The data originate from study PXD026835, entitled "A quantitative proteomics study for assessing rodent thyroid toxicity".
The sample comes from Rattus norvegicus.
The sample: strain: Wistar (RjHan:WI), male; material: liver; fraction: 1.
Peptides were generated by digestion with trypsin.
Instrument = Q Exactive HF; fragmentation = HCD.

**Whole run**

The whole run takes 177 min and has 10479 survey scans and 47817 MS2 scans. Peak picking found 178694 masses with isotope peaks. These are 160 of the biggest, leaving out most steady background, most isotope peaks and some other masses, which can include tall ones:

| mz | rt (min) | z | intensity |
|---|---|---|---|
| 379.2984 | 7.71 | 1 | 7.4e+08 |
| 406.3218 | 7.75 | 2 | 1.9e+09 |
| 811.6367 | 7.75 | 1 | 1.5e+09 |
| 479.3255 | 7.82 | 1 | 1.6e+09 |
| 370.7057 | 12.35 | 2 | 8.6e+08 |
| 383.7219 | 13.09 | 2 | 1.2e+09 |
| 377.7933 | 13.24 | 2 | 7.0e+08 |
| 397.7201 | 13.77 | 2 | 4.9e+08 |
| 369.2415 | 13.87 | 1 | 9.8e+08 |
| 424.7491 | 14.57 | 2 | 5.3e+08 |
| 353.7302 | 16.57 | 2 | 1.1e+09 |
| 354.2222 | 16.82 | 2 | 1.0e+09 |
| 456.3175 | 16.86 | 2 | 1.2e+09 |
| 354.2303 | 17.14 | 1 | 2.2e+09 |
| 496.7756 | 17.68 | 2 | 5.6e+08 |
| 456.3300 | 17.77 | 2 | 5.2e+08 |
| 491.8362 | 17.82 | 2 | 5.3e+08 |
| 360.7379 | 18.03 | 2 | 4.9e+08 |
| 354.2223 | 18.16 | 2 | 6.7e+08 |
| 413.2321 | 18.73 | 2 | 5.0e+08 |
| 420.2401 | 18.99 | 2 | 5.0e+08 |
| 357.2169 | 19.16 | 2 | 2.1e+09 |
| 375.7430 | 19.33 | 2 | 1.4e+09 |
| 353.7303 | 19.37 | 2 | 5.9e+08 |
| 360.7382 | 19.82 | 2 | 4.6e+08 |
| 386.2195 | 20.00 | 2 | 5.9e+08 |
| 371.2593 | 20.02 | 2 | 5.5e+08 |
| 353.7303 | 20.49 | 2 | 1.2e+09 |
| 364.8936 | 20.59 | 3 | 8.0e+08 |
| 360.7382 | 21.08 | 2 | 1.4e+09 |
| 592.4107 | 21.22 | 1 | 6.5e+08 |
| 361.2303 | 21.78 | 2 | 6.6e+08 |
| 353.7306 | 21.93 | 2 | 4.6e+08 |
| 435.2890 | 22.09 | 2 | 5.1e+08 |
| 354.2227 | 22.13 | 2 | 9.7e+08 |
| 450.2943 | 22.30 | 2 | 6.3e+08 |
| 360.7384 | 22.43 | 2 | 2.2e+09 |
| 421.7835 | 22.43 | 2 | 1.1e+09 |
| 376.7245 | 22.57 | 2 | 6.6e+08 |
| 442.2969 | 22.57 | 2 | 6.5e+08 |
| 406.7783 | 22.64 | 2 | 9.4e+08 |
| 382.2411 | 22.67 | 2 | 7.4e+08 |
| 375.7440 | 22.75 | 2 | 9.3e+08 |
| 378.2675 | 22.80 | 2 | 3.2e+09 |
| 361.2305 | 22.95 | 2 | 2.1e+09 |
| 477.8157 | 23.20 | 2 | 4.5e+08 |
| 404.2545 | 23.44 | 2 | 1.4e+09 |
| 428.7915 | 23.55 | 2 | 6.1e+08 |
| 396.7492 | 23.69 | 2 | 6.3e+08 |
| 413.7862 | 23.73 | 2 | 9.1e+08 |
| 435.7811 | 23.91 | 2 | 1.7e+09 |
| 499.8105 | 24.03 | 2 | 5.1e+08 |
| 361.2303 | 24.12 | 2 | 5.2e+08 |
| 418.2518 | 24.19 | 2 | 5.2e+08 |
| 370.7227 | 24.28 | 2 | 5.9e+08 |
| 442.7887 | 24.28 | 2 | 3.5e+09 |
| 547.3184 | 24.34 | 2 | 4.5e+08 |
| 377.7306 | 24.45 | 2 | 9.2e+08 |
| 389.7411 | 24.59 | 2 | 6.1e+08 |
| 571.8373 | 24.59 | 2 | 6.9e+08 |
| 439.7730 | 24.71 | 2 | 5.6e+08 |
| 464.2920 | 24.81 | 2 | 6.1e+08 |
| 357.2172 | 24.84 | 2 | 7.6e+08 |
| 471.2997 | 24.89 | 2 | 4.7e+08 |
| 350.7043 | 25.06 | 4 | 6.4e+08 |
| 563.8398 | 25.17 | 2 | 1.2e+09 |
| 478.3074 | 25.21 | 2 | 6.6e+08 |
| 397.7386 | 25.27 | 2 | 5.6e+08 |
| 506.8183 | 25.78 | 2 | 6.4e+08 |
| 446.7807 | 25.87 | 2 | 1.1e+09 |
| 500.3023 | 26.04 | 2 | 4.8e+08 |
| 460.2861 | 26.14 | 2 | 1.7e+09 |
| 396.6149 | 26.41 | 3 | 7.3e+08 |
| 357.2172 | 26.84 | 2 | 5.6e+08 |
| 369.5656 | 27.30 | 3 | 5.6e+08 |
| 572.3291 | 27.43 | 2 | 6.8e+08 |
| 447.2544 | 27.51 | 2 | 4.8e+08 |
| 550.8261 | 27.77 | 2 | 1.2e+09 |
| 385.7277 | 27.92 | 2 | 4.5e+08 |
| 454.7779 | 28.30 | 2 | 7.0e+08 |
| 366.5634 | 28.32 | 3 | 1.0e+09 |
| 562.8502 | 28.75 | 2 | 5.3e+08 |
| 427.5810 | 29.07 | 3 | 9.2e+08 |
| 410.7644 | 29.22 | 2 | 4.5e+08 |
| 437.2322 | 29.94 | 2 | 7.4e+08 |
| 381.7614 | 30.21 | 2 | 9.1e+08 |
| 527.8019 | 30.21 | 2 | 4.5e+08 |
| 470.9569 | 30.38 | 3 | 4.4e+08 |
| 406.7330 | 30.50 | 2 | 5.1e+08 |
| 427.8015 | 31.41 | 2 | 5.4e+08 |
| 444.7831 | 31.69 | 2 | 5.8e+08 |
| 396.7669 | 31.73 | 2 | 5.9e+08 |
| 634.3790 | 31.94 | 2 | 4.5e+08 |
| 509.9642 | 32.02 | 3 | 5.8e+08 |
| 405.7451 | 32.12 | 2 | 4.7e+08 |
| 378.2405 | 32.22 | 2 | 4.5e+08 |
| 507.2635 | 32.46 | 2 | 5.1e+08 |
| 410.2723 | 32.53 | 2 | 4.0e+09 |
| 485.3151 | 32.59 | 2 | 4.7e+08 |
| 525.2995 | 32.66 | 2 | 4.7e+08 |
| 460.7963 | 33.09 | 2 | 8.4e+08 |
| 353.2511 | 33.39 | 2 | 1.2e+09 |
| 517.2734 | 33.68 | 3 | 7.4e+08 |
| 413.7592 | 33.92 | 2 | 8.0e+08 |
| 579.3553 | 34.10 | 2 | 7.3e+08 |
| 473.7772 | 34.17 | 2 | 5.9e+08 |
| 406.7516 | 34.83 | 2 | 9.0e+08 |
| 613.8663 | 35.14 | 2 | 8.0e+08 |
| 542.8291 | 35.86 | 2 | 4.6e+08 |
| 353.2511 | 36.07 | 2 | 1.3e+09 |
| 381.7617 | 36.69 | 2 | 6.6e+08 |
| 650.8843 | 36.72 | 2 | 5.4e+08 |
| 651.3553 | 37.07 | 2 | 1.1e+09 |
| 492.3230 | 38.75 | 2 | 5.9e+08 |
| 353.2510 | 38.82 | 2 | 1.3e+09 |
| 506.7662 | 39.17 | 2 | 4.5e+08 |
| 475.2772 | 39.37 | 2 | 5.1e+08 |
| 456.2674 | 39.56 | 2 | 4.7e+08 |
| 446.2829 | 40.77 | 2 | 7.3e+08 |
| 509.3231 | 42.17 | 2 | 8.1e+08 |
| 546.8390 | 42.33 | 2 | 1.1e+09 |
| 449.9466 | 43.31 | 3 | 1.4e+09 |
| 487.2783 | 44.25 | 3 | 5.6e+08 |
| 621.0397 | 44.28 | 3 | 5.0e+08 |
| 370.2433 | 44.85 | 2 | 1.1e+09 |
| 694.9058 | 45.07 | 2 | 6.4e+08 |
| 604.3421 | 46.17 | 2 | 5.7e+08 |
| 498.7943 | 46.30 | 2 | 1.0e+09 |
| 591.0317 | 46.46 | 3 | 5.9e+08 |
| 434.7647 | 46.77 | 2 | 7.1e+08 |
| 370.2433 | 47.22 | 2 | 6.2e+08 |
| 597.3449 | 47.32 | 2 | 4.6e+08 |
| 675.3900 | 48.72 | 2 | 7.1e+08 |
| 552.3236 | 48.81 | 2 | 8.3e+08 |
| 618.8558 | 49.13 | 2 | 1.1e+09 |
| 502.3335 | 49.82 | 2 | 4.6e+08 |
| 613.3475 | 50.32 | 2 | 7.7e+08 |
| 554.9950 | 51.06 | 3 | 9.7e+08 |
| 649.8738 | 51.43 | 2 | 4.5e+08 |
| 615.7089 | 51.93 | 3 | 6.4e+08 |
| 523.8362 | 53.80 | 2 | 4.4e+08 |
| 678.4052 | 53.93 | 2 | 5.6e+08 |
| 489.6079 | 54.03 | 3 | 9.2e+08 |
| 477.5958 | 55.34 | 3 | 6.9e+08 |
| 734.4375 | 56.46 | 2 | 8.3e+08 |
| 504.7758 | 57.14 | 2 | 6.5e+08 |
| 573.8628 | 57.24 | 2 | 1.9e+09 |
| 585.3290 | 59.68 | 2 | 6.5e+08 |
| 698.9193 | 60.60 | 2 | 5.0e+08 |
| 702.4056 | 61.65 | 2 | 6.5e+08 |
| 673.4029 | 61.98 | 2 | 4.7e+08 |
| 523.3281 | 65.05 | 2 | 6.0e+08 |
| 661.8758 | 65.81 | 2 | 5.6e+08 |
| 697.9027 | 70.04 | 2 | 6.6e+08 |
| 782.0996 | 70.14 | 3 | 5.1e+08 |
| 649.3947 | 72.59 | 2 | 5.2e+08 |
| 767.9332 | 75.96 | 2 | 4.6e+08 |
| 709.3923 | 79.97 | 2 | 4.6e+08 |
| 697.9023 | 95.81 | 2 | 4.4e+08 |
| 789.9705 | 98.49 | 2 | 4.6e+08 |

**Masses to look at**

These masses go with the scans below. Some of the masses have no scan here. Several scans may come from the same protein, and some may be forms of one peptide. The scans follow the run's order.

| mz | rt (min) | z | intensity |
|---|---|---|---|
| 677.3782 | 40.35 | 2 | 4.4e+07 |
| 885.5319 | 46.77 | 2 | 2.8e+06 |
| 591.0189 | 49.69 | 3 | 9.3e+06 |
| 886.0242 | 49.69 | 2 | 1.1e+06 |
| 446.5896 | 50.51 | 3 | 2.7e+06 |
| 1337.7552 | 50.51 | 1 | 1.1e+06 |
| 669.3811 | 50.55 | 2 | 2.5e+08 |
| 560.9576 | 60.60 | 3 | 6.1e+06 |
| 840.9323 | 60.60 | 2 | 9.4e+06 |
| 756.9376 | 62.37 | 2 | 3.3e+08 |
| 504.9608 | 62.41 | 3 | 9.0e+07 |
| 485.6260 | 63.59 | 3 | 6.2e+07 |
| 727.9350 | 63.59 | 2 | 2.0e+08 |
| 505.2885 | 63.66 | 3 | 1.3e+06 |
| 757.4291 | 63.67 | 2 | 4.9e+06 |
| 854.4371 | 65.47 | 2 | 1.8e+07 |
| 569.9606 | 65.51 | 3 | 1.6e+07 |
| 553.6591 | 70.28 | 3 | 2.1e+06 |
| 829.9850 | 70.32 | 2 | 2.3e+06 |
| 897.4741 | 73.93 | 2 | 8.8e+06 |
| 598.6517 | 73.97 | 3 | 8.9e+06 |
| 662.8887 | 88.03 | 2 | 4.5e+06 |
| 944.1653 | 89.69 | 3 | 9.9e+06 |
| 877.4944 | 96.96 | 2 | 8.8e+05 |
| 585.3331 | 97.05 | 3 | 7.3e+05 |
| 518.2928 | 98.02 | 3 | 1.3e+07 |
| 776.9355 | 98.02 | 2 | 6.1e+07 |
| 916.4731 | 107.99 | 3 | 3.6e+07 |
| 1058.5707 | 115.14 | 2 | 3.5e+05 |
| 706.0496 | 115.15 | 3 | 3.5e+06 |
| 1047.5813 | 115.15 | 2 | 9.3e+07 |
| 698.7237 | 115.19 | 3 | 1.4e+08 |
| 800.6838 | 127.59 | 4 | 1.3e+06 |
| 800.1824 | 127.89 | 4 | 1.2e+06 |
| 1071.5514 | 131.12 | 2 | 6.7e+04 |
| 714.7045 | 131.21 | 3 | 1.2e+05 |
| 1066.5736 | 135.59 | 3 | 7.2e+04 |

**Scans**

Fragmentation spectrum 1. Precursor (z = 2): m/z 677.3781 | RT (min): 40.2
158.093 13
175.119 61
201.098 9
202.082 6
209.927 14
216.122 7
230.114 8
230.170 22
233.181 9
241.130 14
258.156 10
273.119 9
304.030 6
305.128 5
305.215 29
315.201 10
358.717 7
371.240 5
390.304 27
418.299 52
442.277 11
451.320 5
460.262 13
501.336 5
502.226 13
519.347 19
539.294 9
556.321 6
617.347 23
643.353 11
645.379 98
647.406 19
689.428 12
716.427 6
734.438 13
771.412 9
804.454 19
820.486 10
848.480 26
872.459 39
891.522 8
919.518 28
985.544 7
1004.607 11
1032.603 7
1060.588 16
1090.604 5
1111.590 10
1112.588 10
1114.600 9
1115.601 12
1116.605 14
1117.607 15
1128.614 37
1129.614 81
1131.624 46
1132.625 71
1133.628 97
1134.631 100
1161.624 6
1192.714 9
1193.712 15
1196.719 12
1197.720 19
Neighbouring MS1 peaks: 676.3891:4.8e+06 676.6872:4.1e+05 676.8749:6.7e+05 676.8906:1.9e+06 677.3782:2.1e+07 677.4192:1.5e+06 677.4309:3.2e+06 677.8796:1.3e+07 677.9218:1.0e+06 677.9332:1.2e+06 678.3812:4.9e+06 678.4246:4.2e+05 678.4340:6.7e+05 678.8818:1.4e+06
Candidate: [TMTpro]-ITQSNAIM[Oxidation]R 99%
From: Glutathione S-transferase Mu 1 (Gstm1, P04905)
Peak labels: {"158.093": "y1-17", "175.119": "y1", "258.156": "y2-64", "273.119": "internal-SNA", "305.128": "y2-17", "305.215": "intact tag", "371.240": "y3-64", "390.304": "a1", "418.299": "b1", "442.277": "y4-64", "501.336": "b2-18", "519.347": "b2", "556.321": "y5-64", "643.353": "y6-64", "645.379": "precursor-64^2", "647.406": "b3", "716.427": "b4-18", "734.438": "b4", "771.412": "y7-64", "820.486": "a5", "848.480": "b5", "872.459": "y8-64", "891.522": "a6", "919.518": "b6", "1004.607": "a7", "1032.603": "b7", "1161.624": "b8-18"}

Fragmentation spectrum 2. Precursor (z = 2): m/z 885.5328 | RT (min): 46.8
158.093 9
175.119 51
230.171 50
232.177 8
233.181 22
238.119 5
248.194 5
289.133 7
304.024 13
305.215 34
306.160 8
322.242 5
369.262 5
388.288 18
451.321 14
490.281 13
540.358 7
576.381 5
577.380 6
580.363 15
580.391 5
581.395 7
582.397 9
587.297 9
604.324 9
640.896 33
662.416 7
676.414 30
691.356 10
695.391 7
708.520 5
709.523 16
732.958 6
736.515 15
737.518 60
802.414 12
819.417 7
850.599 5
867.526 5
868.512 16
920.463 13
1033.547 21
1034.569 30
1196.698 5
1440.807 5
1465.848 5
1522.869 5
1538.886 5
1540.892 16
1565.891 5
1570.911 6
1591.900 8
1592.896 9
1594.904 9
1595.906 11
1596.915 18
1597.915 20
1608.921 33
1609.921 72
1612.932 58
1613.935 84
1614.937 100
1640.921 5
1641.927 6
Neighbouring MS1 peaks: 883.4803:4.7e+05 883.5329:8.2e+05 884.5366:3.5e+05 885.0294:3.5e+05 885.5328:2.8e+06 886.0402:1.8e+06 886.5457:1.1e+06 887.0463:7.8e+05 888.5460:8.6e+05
Candidate: [TMTpro]-K[TMTpro]ITQSNAIMR 99%
From: Glutathione S-transferase Mu 1 (Gstm1, P04905)
Peak labels: {"158.093": "y1-17", "175.119": "y1", "289.133": "y2-17", "305.215": "intact tag", "306.160": "y2", "490.281": "y4", "587.297": "y5-17", "604.324": "y5", "640.896": "b6^2", "676.414": "b7^2", "691.356": "y6", "709.523": "a1", "732.958": "b8^2", "737.518": "b1", "819.417": "y7", "850.599": "b2", "920.463": "y8", "1033.547": "y9"}

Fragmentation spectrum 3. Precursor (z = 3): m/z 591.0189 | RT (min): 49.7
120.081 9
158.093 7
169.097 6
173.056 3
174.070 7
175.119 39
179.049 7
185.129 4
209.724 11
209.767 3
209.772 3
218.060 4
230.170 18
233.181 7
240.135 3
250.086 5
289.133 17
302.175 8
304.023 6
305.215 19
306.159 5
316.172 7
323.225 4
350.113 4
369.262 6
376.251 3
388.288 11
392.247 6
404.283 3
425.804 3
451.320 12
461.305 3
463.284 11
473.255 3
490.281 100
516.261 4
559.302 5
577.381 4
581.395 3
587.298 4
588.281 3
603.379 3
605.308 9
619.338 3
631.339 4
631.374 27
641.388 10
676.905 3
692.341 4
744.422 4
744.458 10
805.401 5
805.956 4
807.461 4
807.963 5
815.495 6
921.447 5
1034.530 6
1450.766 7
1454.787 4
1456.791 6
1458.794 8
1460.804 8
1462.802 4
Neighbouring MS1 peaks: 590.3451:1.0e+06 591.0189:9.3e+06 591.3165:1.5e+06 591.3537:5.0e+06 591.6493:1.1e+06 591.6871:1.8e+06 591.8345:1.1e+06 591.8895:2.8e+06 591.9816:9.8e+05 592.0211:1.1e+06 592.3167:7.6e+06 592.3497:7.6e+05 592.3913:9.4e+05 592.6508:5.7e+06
Relative to scan 2, this peptide measures about 0.98 Da heavier. The peaks in common include scan 2's y1, y2 and y4. Shifted by that mass, divided by the ion's charge: that scan's b6^2 to 641.388, b7^2 to 676.905, y5 to 605.308, y6 to 692.341, y8 to 921.447.
Candidate: [TMTpro]-K[TMTpro]ITQSN[Deamidated]AIMR 99%
From: Glutathione S-transferase Mu 1 (Gstm1, P04905)
Peak labels: {"158.093": "y1-17", "175.119": "y1", "185.129": "internal-AI", "289.133": "y2-17", "305.215": "intact tag", "306.159": "y2", "369.262": "b1^2", "425.804": "b2^2", "473.255": "y4-17", "490.281": "y4", "588.281": "y5-17", "605.308": "y5", "641.388": "b6^2", "676.905": "b7^2", "692.341": "y6", "921.447": "y8", "1034.530": "y9"}

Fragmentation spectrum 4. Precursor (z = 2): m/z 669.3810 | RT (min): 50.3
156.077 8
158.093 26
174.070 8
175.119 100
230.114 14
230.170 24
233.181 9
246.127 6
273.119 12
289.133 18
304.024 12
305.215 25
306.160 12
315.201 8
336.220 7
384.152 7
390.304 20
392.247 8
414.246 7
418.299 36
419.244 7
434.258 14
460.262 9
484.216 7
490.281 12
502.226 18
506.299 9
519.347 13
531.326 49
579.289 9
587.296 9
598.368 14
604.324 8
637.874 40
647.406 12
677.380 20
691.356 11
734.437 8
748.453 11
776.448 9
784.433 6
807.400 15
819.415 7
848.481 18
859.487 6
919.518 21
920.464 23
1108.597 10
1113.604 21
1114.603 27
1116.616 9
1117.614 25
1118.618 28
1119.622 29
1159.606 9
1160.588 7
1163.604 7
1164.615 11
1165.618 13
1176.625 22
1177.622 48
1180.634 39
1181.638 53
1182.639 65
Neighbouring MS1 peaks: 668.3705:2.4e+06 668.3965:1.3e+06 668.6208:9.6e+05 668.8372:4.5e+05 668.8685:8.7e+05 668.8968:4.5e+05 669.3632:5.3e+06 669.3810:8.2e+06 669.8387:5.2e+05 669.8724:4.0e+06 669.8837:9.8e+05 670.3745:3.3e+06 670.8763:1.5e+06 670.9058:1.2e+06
Against scan 1, this peptide measures about 15.99 Da lighter. Recurring here: that scan's b1, b2, b3, b4, b5, b6 and y1.
Candidate: [TMTpro]-ITQSNAIMR 99%
From: Glutathione S-transferase Mu 1 (Gstm1, P04905)
Peak labels: {"158.093": "y1-17", "175.119": "y1", "273.119": "internal-SNA", "289.133": "y2-17", "305.215": "intact tag", "306.160": "y2", "390.304": "a1", "418.299": "b1", "419.244": "y3", "490.281": "y4", "519.347": "b2", "587.296": "y5-17", "604.324": "y5", "647.406": "b3", "691.356": "y6", "734.437": "b4", "819.415": "y7", "848.481": "b5", "919.518": "b6", "920.464": "y8"}

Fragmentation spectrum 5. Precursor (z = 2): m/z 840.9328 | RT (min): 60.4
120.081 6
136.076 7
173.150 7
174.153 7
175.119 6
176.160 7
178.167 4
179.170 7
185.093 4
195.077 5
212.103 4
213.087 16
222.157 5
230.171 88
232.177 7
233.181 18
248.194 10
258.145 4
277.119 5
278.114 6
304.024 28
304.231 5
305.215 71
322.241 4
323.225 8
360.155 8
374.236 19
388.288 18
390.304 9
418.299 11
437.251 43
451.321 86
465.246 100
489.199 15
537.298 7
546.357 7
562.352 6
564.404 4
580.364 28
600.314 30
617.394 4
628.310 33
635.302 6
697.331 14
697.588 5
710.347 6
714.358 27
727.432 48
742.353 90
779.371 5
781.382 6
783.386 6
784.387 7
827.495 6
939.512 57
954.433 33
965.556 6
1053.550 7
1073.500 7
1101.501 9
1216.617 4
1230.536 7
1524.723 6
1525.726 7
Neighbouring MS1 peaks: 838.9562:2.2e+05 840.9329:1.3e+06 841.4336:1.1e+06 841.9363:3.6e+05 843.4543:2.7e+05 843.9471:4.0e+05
Candidate: [TMTpro]-C[Carbamidomethyl]YNPDFEK[TMTpro] 99%
From: Glutathione S-transferase Mu 1 (Gstm1, P04905) (or a close relative)
Peak labels: {"120.081": "Imm-F", "136.076": "Imm-Y", "185.093": "internal-PD-28", "212.103": "internal-NP", "213.087": "internal-PD", "277.119": "internal-FE", "278.114": "internal-YN", "305.215": "intact tag", "360.155": "internal-PDF", "437.251": "a1", "451.321": "y1", "465.246": "b1", "489.199": "internal-PDFE", "562.352": "y2-18", "580.364": "y2", "600.314": "a2", "628.310": "b2", "714.358": "a3", "727.432": "y3", "742.353": "b3", "939.512": "y5", "954.433": "b5", "1053.550": "y6", "1073.500": "a6", "1101.501": "b6", "1216.617": "y7", "1230.536": "b7"}

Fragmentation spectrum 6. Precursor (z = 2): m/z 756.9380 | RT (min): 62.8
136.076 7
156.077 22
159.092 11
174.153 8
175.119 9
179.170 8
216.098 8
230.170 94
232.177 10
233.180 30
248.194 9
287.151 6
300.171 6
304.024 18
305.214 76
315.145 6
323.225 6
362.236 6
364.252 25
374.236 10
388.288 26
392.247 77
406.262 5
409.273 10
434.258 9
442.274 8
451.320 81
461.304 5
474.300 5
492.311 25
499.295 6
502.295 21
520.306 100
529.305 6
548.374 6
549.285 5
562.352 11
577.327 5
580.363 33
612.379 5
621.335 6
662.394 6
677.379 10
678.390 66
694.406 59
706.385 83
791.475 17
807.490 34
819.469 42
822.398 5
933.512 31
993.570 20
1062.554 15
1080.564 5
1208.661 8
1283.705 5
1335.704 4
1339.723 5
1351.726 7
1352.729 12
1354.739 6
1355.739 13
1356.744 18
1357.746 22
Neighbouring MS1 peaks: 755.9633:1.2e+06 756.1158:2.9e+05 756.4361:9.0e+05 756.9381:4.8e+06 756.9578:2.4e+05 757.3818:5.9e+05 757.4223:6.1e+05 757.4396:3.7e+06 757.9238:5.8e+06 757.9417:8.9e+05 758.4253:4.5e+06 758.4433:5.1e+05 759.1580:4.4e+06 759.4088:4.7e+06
Candidate: [TMTpro]-SQWLNEK[TMTpro] 99%
From: Glutathione S-transferase Mu 1 (Gstm1, P04905) (or a close relative)
Peak labels: {"159.092": "Imm-W", "287.151": "internal-QW-28", "300.171": "internal-WL", "305.214": "intact tag", "315.145": "internal-QW", "364.252": "a1", "392.247": "b1", "451.320": "y1", "492.311": "a2", "502.295": "b2-18", "520.306": "b2", "562.352": "y2-18", "580.363": "y2", "677.379": "y3-17", "678.390": "a3", "694.406": "y3", "706.385": "b3", "791.475": "a4", "807.490": "y4", "819.469": "b4", "933.512": "b5", "993.570": "y5", "1062.554": "b6"}

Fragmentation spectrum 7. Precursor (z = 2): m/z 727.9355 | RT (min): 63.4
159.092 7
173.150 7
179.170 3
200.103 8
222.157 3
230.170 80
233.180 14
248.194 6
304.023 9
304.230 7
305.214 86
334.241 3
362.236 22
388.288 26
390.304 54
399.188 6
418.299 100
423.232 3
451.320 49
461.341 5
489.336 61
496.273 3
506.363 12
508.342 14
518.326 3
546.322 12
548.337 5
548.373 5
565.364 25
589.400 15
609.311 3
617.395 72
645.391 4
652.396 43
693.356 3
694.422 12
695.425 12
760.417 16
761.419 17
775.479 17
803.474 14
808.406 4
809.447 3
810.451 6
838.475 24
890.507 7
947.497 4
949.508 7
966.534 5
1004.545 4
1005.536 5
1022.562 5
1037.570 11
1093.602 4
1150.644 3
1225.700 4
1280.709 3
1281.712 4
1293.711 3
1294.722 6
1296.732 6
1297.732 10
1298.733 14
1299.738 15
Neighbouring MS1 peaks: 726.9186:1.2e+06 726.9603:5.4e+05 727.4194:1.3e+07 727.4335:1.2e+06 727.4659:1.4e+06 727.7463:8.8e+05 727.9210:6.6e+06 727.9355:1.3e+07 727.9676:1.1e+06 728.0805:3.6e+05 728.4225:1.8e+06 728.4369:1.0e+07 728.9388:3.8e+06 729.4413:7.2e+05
Candidate: [TMTpro]-LAQWSNK[TMTpro] 99%
From: Glutathione S-transferase Mu 1 (Gstm1, P04905)
Peak labels: {"159.092": "Imm-W", "200.103": "internal-AQ", "305.214": "intact tag", "390.304": "a1", "418.299": "b1", "451.320": "y1", "461.341": "a2", "489.336": "b2", "548.337": "y2-17", "565.364": "y2", "589.400": "a3", "617.395": "b3", "652.396": "y3", "775.479": "a4", "803.474": "b4", "838.475": "y4", "890.507": "b5", "949.508": "y5-17", "966.534": "y5", "1004.545": "b6", "1037.570": "y6"}
Likely interfering peptide: [TMTpro]-GPSVDWGK[TMTpro] [z=2] - y2 508.342, b3 546.322, b4 645.391, y3 694.422, b5 760.417, y4 809.447

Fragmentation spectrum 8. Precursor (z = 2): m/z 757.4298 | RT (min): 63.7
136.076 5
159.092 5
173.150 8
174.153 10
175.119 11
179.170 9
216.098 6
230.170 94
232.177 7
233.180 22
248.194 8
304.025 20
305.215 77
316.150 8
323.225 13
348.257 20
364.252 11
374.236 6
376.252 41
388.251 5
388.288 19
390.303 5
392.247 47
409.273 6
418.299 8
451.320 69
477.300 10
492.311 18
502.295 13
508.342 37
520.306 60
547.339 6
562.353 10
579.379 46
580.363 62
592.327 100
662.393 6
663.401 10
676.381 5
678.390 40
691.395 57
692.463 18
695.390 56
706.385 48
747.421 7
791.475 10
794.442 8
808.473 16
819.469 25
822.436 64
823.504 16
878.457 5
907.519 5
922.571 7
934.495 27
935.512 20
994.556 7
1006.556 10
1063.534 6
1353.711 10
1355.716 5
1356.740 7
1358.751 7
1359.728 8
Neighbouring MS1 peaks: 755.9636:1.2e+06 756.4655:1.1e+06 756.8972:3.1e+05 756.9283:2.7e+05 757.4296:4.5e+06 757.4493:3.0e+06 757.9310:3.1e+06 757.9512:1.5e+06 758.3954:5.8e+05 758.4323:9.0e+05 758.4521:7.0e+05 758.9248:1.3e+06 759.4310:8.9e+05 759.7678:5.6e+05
Relative to scan 6, this peptide measures about 0.98 Da heavier. Recurring here: that scan's b1, b2, b3, b4, y1 and y2. Shifted by that mass: that scan's b5 to 934.495, b6 to 1063.534, y3 to 695.390, y4 to 808.473, y5 to 994.556.
Candidate: [TMTpro]-SQWLN[Deamidated]EK[TMTpro] 99%
From: Glutathione S-transferase Mu 1 (Gstm1, P04905) (or a close relative)
Peak labels: {"159.092": "Imm-W", "305.215": "intact tag", "364.252": "a1", "392.247": "b1", "451.320": "y1", "492.311": "a2", "502.295": "b2-18", "520.306": "b2", "562.353": "y2-18", "580.363": "y2", "678.390": "a3", "695.390": "y3", "706.385": "b3", "791.475": "a4", "808.473": "y4", "819.469": "b4", "934.495": "b5", "994.556": "y5", "1063.534": "b6"}

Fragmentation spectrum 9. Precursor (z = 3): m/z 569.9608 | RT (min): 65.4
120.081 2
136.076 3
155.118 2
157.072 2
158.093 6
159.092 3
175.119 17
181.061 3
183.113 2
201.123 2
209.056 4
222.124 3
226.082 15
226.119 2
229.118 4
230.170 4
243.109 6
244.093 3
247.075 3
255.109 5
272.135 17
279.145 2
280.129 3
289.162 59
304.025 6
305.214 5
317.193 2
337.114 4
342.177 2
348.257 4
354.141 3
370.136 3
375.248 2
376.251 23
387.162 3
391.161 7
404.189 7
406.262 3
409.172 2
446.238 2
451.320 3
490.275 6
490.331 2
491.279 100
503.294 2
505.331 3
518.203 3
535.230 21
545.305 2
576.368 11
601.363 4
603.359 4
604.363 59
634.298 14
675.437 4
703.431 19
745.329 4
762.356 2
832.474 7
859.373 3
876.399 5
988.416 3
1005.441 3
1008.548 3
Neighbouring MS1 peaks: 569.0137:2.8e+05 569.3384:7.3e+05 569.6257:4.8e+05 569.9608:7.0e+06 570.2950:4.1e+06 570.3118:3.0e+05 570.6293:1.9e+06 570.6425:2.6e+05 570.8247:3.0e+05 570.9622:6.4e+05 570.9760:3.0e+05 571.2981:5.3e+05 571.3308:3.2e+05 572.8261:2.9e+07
Candidate: [TMTpro]-ADIVENQVMDNR 99%
From: Glutathione S-transferase Mu 1 (Gstm1, P04905)
Peak labels: {"158.093": "y1-17", "175.119": "y1", "201.123": "internal-DI-28", "226.082": "internal-EN-18", "229.118": "internal-DI", "243.109": "internal-NQ", "244.093": "internal-EN", "247.075": "internal-MD", "272.135": "y2-17", "289.162": "y2", "305.214": "intact tag", "342.177": "internal-NQV", "348.257": "a1", "376.251": "b1", "387.162": "y3-17", "404.189": "y3", "491.279": "b2", "518.203": "y4-17", "535.230": "y4", "576.368": "a3", "604.363": "b3", "634.298": "y5", "675.437": "a4", "703.431": "b4", "745.329": "y6-17", "762.356": "y6", "832.474": "b5", "859.373": "y7-17", "876.399": "y7", "988.416": "y8-17", "1005.441": "y8"}

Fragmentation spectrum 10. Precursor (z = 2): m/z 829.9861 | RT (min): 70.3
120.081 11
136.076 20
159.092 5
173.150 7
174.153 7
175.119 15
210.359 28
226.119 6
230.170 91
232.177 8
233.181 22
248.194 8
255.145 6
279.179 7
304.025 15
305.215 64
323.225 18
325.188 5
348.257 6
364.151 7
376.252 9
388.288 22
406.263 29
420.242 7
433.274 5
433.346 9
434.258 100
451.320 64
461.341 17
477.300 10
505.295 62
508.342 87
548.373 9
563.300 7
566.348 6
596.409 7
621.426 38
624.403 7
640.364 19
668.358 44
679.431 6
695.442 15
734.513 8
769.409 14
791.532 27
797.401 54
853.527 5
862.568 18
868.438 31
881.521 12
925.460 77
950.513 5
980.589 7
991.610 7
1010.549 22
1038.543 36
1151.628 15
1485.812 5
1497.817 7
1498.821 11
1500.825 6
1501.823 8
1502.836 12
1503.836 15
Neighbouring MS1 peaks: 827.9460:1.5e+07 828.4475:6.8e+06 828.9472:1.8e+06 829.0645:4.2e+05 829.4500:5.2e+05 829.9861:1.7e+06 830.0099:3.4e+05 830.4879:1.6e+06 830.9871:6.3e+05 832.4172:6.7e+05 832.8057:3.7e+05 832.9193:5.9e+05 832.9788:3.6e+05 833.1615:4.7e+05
Candidate: [TMTpro]-EAYEAGLIGK[TMTpro] 99%
From: NADH dehydrogenase [ubiquinone] flavoprotein 1, mitochondrial (Ndufv1, A0A8I6ALF5)
Peak labels: {"136.076": "Imm-Y", "305.215": "intact tag", "364.151": "internal-AYE", "406.263": "a1", "434.258": "b1", "451.320": "y1", "477.300": "a2", "505.295": "b2", "508.342": "y2", "621.426": "y3", "640.364": "a3", "668.358": "b3", "734.513": "y4", "769.409": "a4", "791.532": "y5", "797.401": "b4", "862.568": "y6", "868.438": "b5", "925.460": "b6", "991.610": "y7", "1010.549": "a7", "1038.543": "b7", "1151.628": "b8"}

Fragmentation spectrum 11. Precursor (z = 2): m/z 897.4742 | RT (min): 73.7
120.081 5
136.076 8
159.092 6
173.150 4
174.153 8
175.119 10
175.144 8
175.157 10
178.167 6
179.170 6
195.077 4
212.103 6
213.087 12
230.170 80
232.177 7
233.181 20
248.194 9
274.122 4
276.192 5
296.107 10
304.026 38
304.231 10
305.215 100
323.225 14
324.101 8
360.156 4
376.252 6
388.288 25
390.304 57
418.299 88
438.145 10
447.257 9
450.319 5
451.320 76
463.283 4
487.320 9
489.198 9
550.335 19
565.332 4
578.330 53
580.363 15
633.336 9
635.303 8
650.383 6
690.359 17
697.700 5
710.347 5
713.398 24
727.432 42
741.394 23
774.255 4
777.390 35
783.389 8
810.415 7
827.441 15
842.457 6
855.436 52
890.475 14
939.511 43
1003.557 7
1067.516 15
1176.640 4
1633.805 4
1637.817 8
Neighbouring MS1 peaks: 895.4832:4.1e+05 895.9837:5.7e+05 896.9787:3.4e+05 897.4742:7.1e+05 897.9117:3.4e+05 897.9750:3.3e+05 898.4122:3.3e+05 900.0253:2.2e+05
Against scan 5, the neutral mass is about 113.08 Da heavier. Shared peaks include that scan's y1, y2, y3 and y5. Shifted by that mass: that scan's b1 to 578.330 (b2 here), b2 to 741.394 (b3 here), b3 to 855.436 (b4 here), b5 to 1067.516 (b6 here).
Candidate: [TMTpro]-LC[Carbamidomethyl]YNPDFEK[TMTpro] 99%
From: Glutathione S-transferase Mu 1 (Gstm1, P04905) (or a close relative)
Peak labels: {"120.081": "Imm-F", "136.076": "Imm-Y", "212.103": "internal-NP", "213.087": "internal-PD", "296.107": "internal-C[Carbamidomethyl]Y-28", "305.215": "intact tag", "324.101": "internal-C[Carbamidomethyl]Y", "360.156": "internal-PDF", "390.304": "a1", "418.299": "b1", "438.145": "internal-C[Carbamidomethyl]YN", "451.320": "y1", "489.198": "internal-PDFE", "550.335": "a2", "578.330": "b2", "580.363": "y2", "713.398": "a3", "727.432": "y3", "741.394": "b3", "827.441": "a4", "842.457": "y4", "855.436": "b4", "939.511": "y5", "1067.516": "b6"}

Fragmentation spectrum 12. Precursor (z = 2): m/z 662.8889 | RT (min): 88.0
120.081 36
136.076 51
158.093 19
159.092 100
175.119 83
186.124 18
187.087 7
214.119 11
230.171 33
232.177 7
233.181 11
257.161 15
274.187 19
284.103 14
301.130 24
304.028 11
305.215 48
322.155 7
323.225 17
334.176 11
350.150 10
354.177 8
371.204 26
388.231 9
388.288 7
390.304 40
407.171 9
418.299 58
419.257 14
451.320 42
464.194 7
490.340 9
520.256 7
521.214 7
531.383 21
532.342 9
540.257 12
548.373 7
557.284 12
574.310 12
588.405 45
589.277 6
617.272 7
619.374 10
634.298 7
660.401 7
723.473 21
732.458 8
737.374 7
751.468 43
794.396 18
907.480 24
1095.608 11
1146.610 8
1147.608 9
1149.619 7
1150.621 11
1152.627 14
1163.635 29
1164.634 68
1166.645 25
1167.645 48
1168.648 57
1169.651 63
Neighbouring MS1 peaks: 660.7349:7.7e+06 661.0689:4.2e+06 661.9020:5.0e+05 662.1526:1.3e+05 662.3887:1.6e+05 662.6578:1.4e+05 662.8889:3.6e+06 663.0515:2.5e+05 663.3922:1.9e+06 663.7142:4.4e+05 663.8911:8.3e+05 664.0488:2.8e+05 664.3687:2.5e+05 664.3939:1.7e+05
Candidate: [TMTpro]-ILGYWNVR 99%
From: Glutathione S-transferase Mu 1 (Gstm1, P04905)
Peak labels: {"136.076": "Imm-Y", "158.093": "y1-17", "159.092": "Imm-W", "175.119": "y1", "186.124": "internal-NV-28", "214.119": "internal-NV", "257.161": "y2-17", "274.187": "y2", "301.130": "internal-WN", "305.215": "intact tag", "322.155": "internal-YW-28", "334.176": "internal-LGY", "350.150": "internal-YW", "371.204": "y3-17", "388.231": "y3", "390.304": "a1", "407.171": "internal-GYW", "418.299": "b1", "464.194": "internal-YWN", "520.256": "internal-LGYW", "521.214": "internal-GYWN", "531.383": "b2", "557.284": "y4-17", "574.310": "y4", "588.405": "b3", "723.473": "a4", "737.374": "y5", "751.468": "b4", "794.396": "y6", "907.480": "y7"}

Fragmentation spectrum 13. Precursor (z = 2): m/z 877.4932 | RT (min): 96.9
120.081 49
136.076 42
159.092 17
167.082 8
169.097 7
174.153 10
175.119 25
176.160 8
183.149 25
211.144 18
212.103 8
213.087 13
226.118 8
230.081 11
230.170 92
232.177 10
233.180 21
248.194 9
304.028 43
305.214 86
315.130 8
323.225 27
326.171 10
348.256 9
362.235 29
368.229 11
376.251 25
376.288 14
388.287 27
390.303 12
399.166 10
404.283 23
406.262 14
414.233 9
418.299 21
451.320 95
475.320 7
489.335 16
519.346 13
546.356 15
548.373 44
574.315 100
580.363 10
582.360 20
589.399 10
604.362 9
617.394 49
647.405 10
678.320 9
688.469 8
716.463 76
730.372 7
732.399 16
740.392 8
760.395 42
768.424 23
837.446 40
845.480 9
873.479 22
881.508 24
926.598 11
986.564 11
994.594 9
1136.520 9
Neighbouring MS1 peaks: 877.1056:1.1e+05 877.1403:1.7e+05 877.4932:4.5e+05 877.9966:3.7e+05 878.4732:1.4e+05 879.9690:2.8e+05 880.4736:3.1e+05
Candidate: [TMTpro]-GPDWILGEMK[TMTpro] 99%
From: NADH dehydrogenase [ubiquinone] flavoprotein 1, mitochondrial (Ndufv1, A0A8I6ALF5)
Peak labels: {"159.092": "Imm-W", "305.214": "intact tag", "362.235": "b1", "399.166": "internal-PDW", "451.320": "y1", "574.315": "b3", "582.360": "y2", "732.399": "a4", "760.395": "b4", "768.424": "y4", "845.480": "a5", "873.479": "b5", "881.508": "y5", "986.564": "b6", "994.594": "y6"}

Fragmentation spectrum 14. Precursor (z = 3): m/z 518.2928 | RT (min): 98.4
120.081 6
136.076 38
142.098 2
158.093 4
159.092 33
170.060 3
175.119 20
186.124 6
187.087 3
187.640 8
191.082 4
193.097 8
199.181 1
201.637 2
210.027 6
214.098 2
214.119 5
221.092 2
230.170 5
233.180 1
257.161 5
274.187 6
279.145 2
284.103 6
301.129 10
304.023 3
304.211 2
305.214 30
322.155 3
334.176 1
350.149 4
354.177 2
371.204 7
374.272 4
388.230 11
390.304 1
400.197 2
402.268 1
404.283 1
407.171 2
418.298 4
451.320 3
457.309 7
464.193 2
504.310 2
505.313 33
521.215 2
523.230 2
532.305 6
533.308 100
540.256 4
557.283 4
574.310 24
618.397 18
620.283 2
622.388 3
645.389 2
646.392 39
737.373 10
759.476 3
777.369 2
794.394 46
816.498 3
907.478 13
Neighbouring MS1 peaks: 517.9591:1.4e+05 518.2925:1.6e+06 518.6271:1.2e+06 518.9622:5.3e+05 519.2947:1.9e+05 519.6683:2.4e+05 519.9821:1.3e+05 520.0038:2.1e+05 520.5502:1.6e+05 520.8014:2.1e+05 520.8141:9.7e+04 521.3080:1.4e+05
Relative to scan 12, this peptide measures about 228.09 Da heavier. Recurring here: that scan's y1, y2, y3, y4, y5, y6 and y7. Shifted by that mass: that scan's b1 to 646.392 (b3 here), b2 to 759.476 (b4 here), b3 to 816.498 (b5 here).
Candidate: [TMTpro]-PMILGYWNVR 99%
From: Glutathione S-transferase Mu 1 (Gstm1, P04905)
Peak labels: {"136.076": "Imm-Y", "158.093": "y1-17", "159.092": "Imm-W", "175.119": "y1", "186.124": "internal-NV-28", "193.097": "internal-GY-28", "214.119": "internal-NV", "221.092": "internal-GY", "257.161": "y2-17", "274.187": "y2", "279.145": "y4-17^2", "301.129": "internal-WN", "305.214": "intact tag", "322.155": "internal-YW-28", "334.176": "internal-LGY", "350.149": "internal-YW", "371.204": "y3-17", "374.272": "a1", "388.230": "y3", "400.197": "internal-WNV", "402.268": "b1", "407.171": "internal-GYW", "464.193": "internal-YWN", "505.313": "a2", "521.215": "internal-GYWN", "533.308": "b2", "557.283": "y4-17", "574.310": "y4", "618.397": "a3", "646.392": "b3", "737.373": "y5", "759.476": "b4", "777.369": "y6-17", "794.394": "y6", "816.498": "b5", "907.478": "y7"}

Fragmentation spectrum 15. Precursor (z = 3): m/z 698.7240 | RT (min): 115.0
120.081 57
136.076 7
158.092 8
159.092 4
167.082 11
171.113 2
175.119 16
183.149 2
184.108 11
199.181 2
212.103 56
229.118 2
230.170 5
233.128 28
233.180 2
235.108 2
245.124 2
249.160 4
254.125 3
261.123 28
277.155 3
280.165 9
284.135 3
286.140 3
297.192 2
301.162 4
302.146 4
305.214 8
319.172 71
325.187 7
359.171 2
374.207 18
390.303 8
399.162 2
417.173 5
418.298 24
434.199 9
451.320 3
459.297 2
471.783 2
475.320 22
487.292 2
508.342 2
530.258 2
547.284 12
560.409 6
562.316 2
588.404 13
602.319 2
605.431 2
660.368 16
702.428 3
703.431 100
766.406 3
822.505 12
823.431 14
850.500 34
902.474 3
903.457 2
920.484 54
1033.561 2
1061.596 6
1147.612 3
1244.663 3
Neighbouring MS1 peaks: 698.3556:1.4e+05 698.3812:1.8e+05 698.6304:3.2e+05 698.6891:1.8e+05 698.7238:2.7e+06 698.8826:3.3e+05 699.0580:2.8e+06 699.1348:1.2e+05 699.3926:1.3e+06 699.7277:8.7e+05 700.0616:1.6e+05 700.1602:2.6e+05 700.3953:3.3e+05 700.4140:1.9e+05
Candidate: [TMTpro]-LGLDFPNLPYLIDGSR 99%
From: Glutathione S-transferase Mu 1 (Gstm1, P04905)
Peak labels: {"120.081": "Imm-F", "136.076": "Imm-Y", "158.092": "y1-17", "171.113": "internal-GL", "175.119": "y1", "184.108": "internal-PN-28", "212.103": "internal-PN", "229.118": "internal-LD", "233.128": "internal-PY-28", "245.124": "y2-17", "249.160": "internal-YL-28", "261.123": "internal-PY", "277.155": "internal-YL", "286.140": "internal-GLD", "301.162": "y3-18", "302.146": "y3-17", "305.214": "intact tag", "319.172": "y3", "325.187": "internal-PNL", "359.171": "internal-FPN", "374.207": "internal-LPY", "390.303": "a1", "417.173": "y4-17", "418.298": "b1", "434.199": "y4", "475.320": "b2", "487.292": "internal-LPYL", "530.258": "y5-17", "547.284": "y5", "560.409": "a3", "588.404": "b3", "602.319": "internal-PYLID", "660.368": "y6", "703.431": "b4", "822.505": "a5", "823.431": "y7", "850.500": "b5", "902.474": "y8-18", "903.457": "y8-17", "920.484": "y8", "1033.561": "y9", "1061.596": "b7", "1147.612": "y10", "1244.663": "y11"}

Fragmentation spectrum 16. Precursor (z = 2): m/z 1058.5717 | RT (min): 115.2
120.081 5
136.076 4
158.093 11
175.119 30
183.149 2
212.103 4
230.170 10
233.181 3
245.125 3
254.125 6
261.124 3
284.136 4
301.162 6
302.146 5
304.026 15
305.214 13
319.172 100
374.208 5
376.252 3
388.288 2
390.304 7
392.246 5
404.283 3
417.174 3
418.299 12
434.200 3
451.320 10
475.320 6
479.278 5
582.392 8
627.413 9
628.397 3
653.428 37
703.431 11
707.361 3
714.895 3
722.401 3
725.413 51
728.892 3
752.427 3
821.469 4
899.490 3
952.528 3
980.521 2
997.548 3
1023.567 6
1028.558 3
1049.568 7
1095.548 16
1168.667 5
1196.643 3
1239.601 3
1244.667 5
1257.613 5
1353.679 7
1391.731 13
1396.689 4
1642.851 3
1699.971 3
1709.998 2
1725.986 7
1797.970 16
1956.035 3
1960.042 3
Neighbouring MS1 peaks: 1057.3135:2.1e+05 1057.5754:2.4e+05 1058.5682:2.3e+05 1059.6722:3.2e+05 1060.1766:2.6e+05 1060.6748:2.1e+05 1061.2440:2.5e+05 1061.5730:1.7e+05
Relative to scan 15, this peptide measures about 21.98 Da heavier. Shared peaks include that scan's b1, b2, y1, y3, y4 and y11. Shifted by that mass: scan 15's b4 to 725.413.
Candidate: [TMTpro]-LGLDFPNLPYLIDGSR plus a sodium ion in place of a proton (+21.982 Da), site not determined 90%
From: Glutathione S-transferase Mu 1 (Gstm1, P04905)
Peak labels: {"120.081": "Imm-F", "136.076": "Imm-Y", "158.093": "y1-17", "175.119": "y1", "212.103": "internal-PN", "245.125": "y2-17", "261.124": "internal-PY", "301.162": "y3-18", "302.146": "y3-17", "305.214": "intact tag", "319.172": "y3", "374.208": "internal-LPY", "390.304": "a1", "417.174": "y4-17", "418.299": "b1", "434.200": "y4", "475.320": "b2", "725.413": "b4", "1049.568": "precursor-18^2", "1244.667": "y11", "1391.731": "y12", "1797.970": "b13"}

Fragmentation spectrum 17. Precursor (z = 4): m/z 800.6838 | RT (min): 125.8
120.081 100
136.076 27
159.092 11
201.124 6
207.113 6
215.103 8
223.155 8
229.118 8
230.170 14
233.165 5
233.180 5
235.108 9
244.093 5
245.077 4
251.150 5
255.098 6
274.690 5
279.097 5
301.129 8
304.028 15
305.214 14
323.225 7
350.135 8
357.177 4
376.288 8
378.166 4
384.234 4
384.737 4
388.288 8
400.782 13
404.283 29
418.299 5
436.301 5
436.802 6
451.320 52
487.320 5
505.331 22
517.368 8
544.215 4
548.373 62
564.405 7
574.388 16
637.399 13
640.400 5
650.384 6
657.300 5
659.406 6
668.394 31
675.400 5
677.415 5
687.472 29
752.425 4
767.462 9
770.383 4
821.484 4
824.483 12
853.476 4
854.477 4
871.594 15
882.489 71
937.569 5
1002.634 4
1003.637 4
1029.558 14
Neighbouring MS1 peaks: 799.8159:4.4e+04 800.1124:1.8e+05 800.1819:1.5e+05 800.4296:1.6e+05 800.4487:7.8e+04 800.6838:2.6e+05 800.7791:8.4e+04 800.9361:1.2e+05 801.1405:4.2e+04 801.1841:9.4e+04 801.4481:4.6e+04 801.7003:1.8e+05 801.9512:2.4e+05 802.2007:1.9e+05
Candidate: [TMTpro]-VTYVDFLAYDILDQYHIFEPK[TMTpro] selected as M+2 99%
From: Glutathione S-transferase Mu 1 (Gstm1, P04905)
Peak labels: {"120.081": "Imm-F", "136.076": "Imm-Y", "201.124": "internal-DI-28", "207.113": "internal-AY-28", "215.103": "internal-VD", "223.155": "internal-HI-28", "229.118": "internal-DI", "235.108": "internal-AY", "244.093": "internal-DQ", "251.150": "internal-HI", "274.690": "y2^2", "279.097": "internal-YD", "301.129": "internal-YH", "305.214": "intact tag", "350.135": "internal-AYD", "357.177": "internal-LDQ", "376.288": "a1", "378.166": "internal-YVD", "404.283": "b1", "451.320": "y1", "487.320": "b2-18", "505.331": "b2", "544.215": "internal-DQYH", "548.373": "y2", "640.400": "a3", "650.384": "b3-18", "659.406": "y3-18", "668.394": "b3", "677.415": "y3", "767.462": "b4", "824.483": "y4", "882.489": "b5", "937.569": "y5", "1029.558": "b6"}

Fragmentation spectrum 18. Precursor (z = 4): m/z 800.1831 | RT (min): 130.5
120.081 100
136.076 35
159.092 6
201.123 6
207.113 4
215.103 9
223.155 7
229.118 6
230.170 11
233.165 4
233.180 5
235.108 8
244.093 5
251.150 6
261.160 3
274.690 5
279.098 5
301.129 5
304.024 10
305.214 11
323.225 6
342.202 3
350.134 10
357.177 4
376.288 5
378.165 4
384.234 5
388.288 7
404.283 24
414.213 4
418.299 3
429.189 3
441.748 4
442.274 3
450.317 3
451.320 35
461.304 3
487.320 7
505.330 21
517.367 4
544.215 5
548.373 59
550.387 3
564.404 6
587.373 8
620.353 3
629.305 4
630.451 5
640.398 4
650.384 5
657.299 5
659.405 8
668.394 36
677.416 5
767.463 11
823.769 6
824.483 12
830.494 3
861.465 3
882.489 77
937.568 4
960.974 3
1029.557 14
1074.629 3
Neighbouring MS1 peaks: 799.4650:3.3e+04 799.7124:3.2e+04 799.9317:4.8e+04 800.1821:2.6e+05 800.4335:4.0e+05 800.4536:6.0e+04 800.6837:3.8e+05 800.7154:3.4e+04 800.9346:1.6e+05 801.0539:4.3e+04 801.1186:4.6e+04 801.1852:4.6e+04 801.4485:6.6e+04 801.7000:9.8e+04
Candidate: [TMTpro]-VTYVDFLAYDILDQYHIFEPK[TMTpro] 99%
From: Glutathione S-transferase Mu 1 (Gstm1, P04905)
Peak labels: {"120.081": "Imm-F", "136.076": "Imm-Y", "201.123": "internal-DI-28", "207.113": "internal-AY-28", "215.103": "internal-VD", "223.155": "internal-HI-28", "229.118": "internal-DI", "233.165": "internal-FL-28", "235.108": "internal-AY", "244.093": "internal-DQ", "251.150": "internal-HI", "261.160": "internal-FL", "274.690": "y2^2", "279.098": "internal-YD", "301.129": "internal-YH", "305.214": "intact tag", "342.202": "internal-DIL", "350.134": "internal-AYD", "357.177": "internal-LDQ", "376.288": "a1", "378.165": "internal-YVD", "404.283": "b1", "414.213": "internal-YHI", "429.189": "internal-QYH", "451.320": "y1", "487.320": "b2-18", "505.330": "b2", "544.215": "internal-DQYH", "548.373": "y2", "640.398": "a3", "650.384": "b3-18", "659.405": "y3-18", "668.394": "b3", "677.416": "y3", "767.463": "b4", "824.483": "y4", "882.489": "b5", "937.568": "y5", "1029.557": "b6", "1074.629": "y6"}

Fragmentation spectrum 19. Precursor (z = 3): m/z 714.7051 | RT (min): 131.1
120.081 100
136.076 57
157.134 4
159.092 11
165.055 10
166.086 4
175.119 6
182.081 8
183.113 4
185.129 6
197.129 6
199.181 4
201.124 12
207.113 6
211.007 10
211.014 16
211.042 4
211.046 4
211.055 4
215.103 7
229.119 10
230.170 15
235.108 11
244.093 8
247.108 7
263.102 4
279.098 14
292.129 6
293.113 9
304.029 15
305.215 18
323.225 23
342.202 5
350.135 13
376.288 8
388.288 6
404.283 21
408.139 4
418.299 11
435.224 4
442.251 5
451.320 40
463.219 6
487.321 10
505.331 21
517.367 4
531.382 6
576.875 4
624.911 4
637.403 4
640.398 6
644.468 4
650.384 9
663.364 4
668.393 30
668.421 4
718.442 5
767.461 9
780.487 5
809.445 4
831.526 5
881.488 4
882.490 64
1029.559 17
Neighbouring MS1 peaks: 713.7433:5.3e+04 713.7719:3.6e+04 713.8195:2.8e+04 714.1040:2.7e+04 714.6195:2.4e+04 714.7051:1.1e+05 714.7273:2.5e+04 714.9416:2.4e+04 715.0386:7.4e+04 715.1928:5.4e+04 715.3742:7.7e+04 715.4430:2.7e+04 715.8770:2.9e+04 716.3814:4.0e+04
Compared with scan 18, this peptide measures about 1055.61 Da lighter. The peaks in common include scan 18's b1, b2, b3, b4, b5 and b6.
Candidate: [TMTpro]-VTYVDFLAYDILDQY 99%
From: Glutathione S-transferase Mu 1 (Gstm1, P04905)
Peak labels: {"120.081": "Imm-F", "136.076": "Imm-Y", "157.134": "internal-LA-28", "182.081": "y1", "185.129": "internal-LA", "201.124": "internal-DI-28", "207.113": "internal-AY-28", "215.103": "internal-VD", "229.119": "internal-DI", "235.108": "internal-AY", "244.093": "internal-DQ", "263.102": "internal-DF", "279.098": "internal-YD", "292.129": "y2-18", "293.113": "y2-17", "305.215": "intact tag", "342.202": "internal-DIL", "350.135": "internal-AYD", "376.288": "a1", "404.283": "b1", "408.139": "y3-17", "463.219": "internal-LAYD", "487.321": "b2-18", "505.331": "b2", "640.398": "a3", "650.384": "b3-18", "668.393": "b3", "767.461": "b4", "882.490": "b5", "1029.559": "b6"}

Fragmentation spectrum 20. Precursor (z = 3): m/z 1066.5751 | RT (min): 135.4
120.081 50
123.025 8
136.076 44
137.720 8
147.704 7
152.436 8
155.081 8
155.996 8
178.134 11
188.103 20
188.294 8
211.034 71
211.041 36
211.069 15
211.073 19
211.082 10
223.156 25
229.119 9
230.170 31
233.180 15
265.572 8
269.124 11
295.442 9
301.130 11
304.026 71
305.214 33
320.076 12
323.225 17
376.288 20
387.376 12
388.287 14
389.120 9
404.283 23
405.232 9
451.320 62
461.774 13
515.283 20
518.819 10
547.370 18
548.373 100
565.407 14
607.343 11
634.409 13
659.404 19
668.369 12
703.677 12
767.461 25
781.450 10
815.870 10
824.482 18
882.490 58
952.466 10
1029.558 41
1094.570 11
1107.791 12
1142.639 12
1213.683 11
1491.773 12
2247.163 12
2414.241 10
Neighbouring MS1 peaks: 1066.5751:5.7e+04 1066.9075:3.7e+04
The same neutral mass as scan 18, in a different charge state, but 5 min later. Shared peaks include that scan's b1, b4, b5, b6, y1, y2 and y4.
Candidate: [TMTpro]-VTYVDFLAYDILDQYHIFEPK[TMTpro] 99%
From: Glutathione S-transferase Mu 1 (Gstm1, P04905)
Peak labels: {"120.081": "Imm-F", "136.076": "Imm-Y", "229.119": "internal-DI", "301.130": "internal-YH", "305.214": "intact tag", "376.288": "a1", "404.283": "b1", "451.320": "y1", "548.373": "y2", "659.404": "y3-18", "767.461": "b4", "824.482": "y4", "882.490": "b5", "1029.558": "b6", "1142.639": "b7", "1213.683": "b8", "1491.773": "b10", "2414.241": "y17-17"}

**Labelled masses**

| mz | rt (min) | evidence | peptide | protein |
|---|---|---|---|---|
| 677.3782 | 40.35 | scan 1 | [TMTpro]-ITQSNAIM[Oxidation]R | Gstm1 |
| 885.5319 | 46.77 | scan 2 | [TMTpro]-K[TMTpro]ITQSNAIMR | Gstm1 |
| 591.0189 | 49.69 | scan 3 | [TMTpro]-K[TMTpro]ITQSN[Deamidated]AIMR | Gstm1 |
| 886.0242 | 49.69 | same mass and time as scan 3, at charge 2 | [TMTpro]-K[TMTpro]ITQSN[Deamidated]AIMR | Gstm1 |
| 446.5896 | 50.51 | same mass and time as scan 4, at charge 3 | [TMTpro]-ITQSNAIMR | Gstm1 |
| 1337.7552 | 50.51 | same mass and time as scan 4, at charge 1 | [TMTpro]-ITQSNAIMR | Gstm1 |
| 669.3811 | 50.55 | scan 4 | [TMTpro]-ITQSNAIMR | Gstm1 |
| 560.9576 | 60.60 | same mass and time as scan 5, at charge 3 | [TMTpro]-C[Carbamidomethyl]YNPDFEK[TMTpro] | Gstm1 (or a close relative) |
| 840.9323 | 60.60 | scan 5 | [TMTpro]-C[Carbamidomethyl]YNPDFEK[TMTpro] | Gstm1 (or a close relative) |
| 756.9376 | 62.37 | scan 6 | [TMTpro]-SQWLNEK[TMTpro] | Gstm1 (or a close relative) |
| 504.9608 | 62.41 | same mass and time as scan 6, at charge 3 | [TMTpro]-SQWLNEK[TMTpro] | Gstm1 (or a close relative) |
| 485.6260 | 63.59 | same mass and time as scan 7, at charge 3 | [TMTpro]-LAQWSNK[TMTpro] | Gstm1 |
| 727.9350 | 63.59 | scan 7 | [TMTpro]-LAQWSNK[TMTpro] | Gstm1 |
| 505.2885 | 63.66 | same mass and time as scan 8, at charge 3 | [TMTpro]-SQWLN[Deamidated]EK[TMTpro] | Gstm1 (or a close relative) |
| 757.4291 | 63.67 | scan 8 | [TMTpro]-SQWLN[Deamidated]EK[TMTpro] | Gstm1 (or a close relative) |
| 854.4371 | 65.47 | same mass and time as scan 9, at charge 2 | [TMTpro]-ADIVENQVMDNR | Gstm1 |
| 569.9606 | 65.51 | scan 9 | [TMTpro]-ADIVENQVMDNR | Gstm1 |
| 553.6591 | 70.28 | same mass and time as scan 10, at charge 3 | [TMTpro]-EAYEAGLIGK[TMTpro] | Ndufv1 |
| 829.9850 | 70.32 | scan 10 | [TMTpro]-EAYEAGLIGK[TMTpro] | Ndufv1 |
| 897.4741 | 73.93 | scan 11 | [TMTpro]-LC[Carbamidomethyl]YNPDFEK[TMTpro] | Gstm1 (or a close relative) |
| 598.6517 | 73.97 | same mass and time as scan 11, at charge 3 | [TMTpro]-LC[Carbamidomethyl]YNPDFEK[TMTpro] | Gstm1 (or a close relative) |
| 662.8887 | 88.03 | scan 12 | [TMTpro]-ILGYWNVR | Gstm1 |
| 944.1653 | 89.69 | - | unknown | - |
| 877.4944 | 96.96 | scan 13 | [TMTpro]-GPDWILGEMK[TMTpro] | Ndufv1 |
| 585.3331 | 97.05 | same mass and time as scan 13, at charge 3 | [TMTpro]-GPDWILGEMK[TMTpro] | Ndufv1 |
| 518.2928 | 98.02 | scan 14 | [TMTpro]-PMILGYWNVR | Gstm1 |
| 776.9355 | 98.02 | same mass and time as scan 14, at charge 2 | [TMTpro]-PMILGYWNVR | Gstm1 |
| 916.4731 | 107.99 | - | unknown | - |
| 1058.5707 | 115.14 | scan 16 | [TMTpro]-LGLDFPNLPYLIDGSR with a sodium ion in place of a proton (+21.982 Da) (unlocalised) | Gstm1 |
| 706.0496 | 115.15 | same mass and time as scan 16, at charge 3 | [TMTpro]-LGLDFPNLPYLIDGSR, carrying a sodium ion in place of a proton (+21.982 Da) at an undetermined site | Gstm1 |
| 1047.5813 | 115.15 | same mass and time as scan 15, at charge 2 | [TMTpro]-LGLDFPNLPYLIDGSR | Gstm1 |
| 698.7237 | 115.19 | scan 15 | [TMTpro]-LGLDFPNLPYLIDGSR | Gstm1 |
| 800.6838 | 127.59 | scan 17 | [TMTpro]-VTYVDFLAYDILDQYHIFEPK[TMTpro] selected as M+2 | Gstm1 |
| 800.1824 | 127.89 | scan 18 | [TMTpro]-VTYVDFLAYDILDQYHIFEPK[TMTpro] | Gstm1 |
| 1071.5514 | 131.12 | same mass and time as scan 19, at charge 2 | [TMTpro]-VTYVDFLAYDILDQY | Gstm1 |
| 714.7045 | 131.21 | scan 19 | [TMTpro]-VTYVDFLAYDILDQY | Gstm1 |
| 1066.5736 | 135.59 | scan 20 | [TMTpro]-VTYVDFLAYDILDQYHIFEPK[TMTpro] | Gstm1 |

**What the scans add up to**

- Scans 1, 2, 3, 4, 5, 6, 7, 8, 9, 11, 12, 14, 15, 16, 17, 18, 19 and 20: 12 peptides of Glutathione S-transferase Mu 1 (Gstm1, P04905). These scans cover residues 2-11, 44-50, 53-78, 97-108, 114-122, 153-173 and 212-218 of its 218 residues. 3 of the peptides could also come from a close relative.
- Scans 10 and 13: 2 peptides of NADH dehydrogenase [ubiquinone] flavoprotein 1, mitochondrial (Ndufv1, A0A8I6ALF5). These scans cover residues 72-81 and 175-184 of its 464 residues.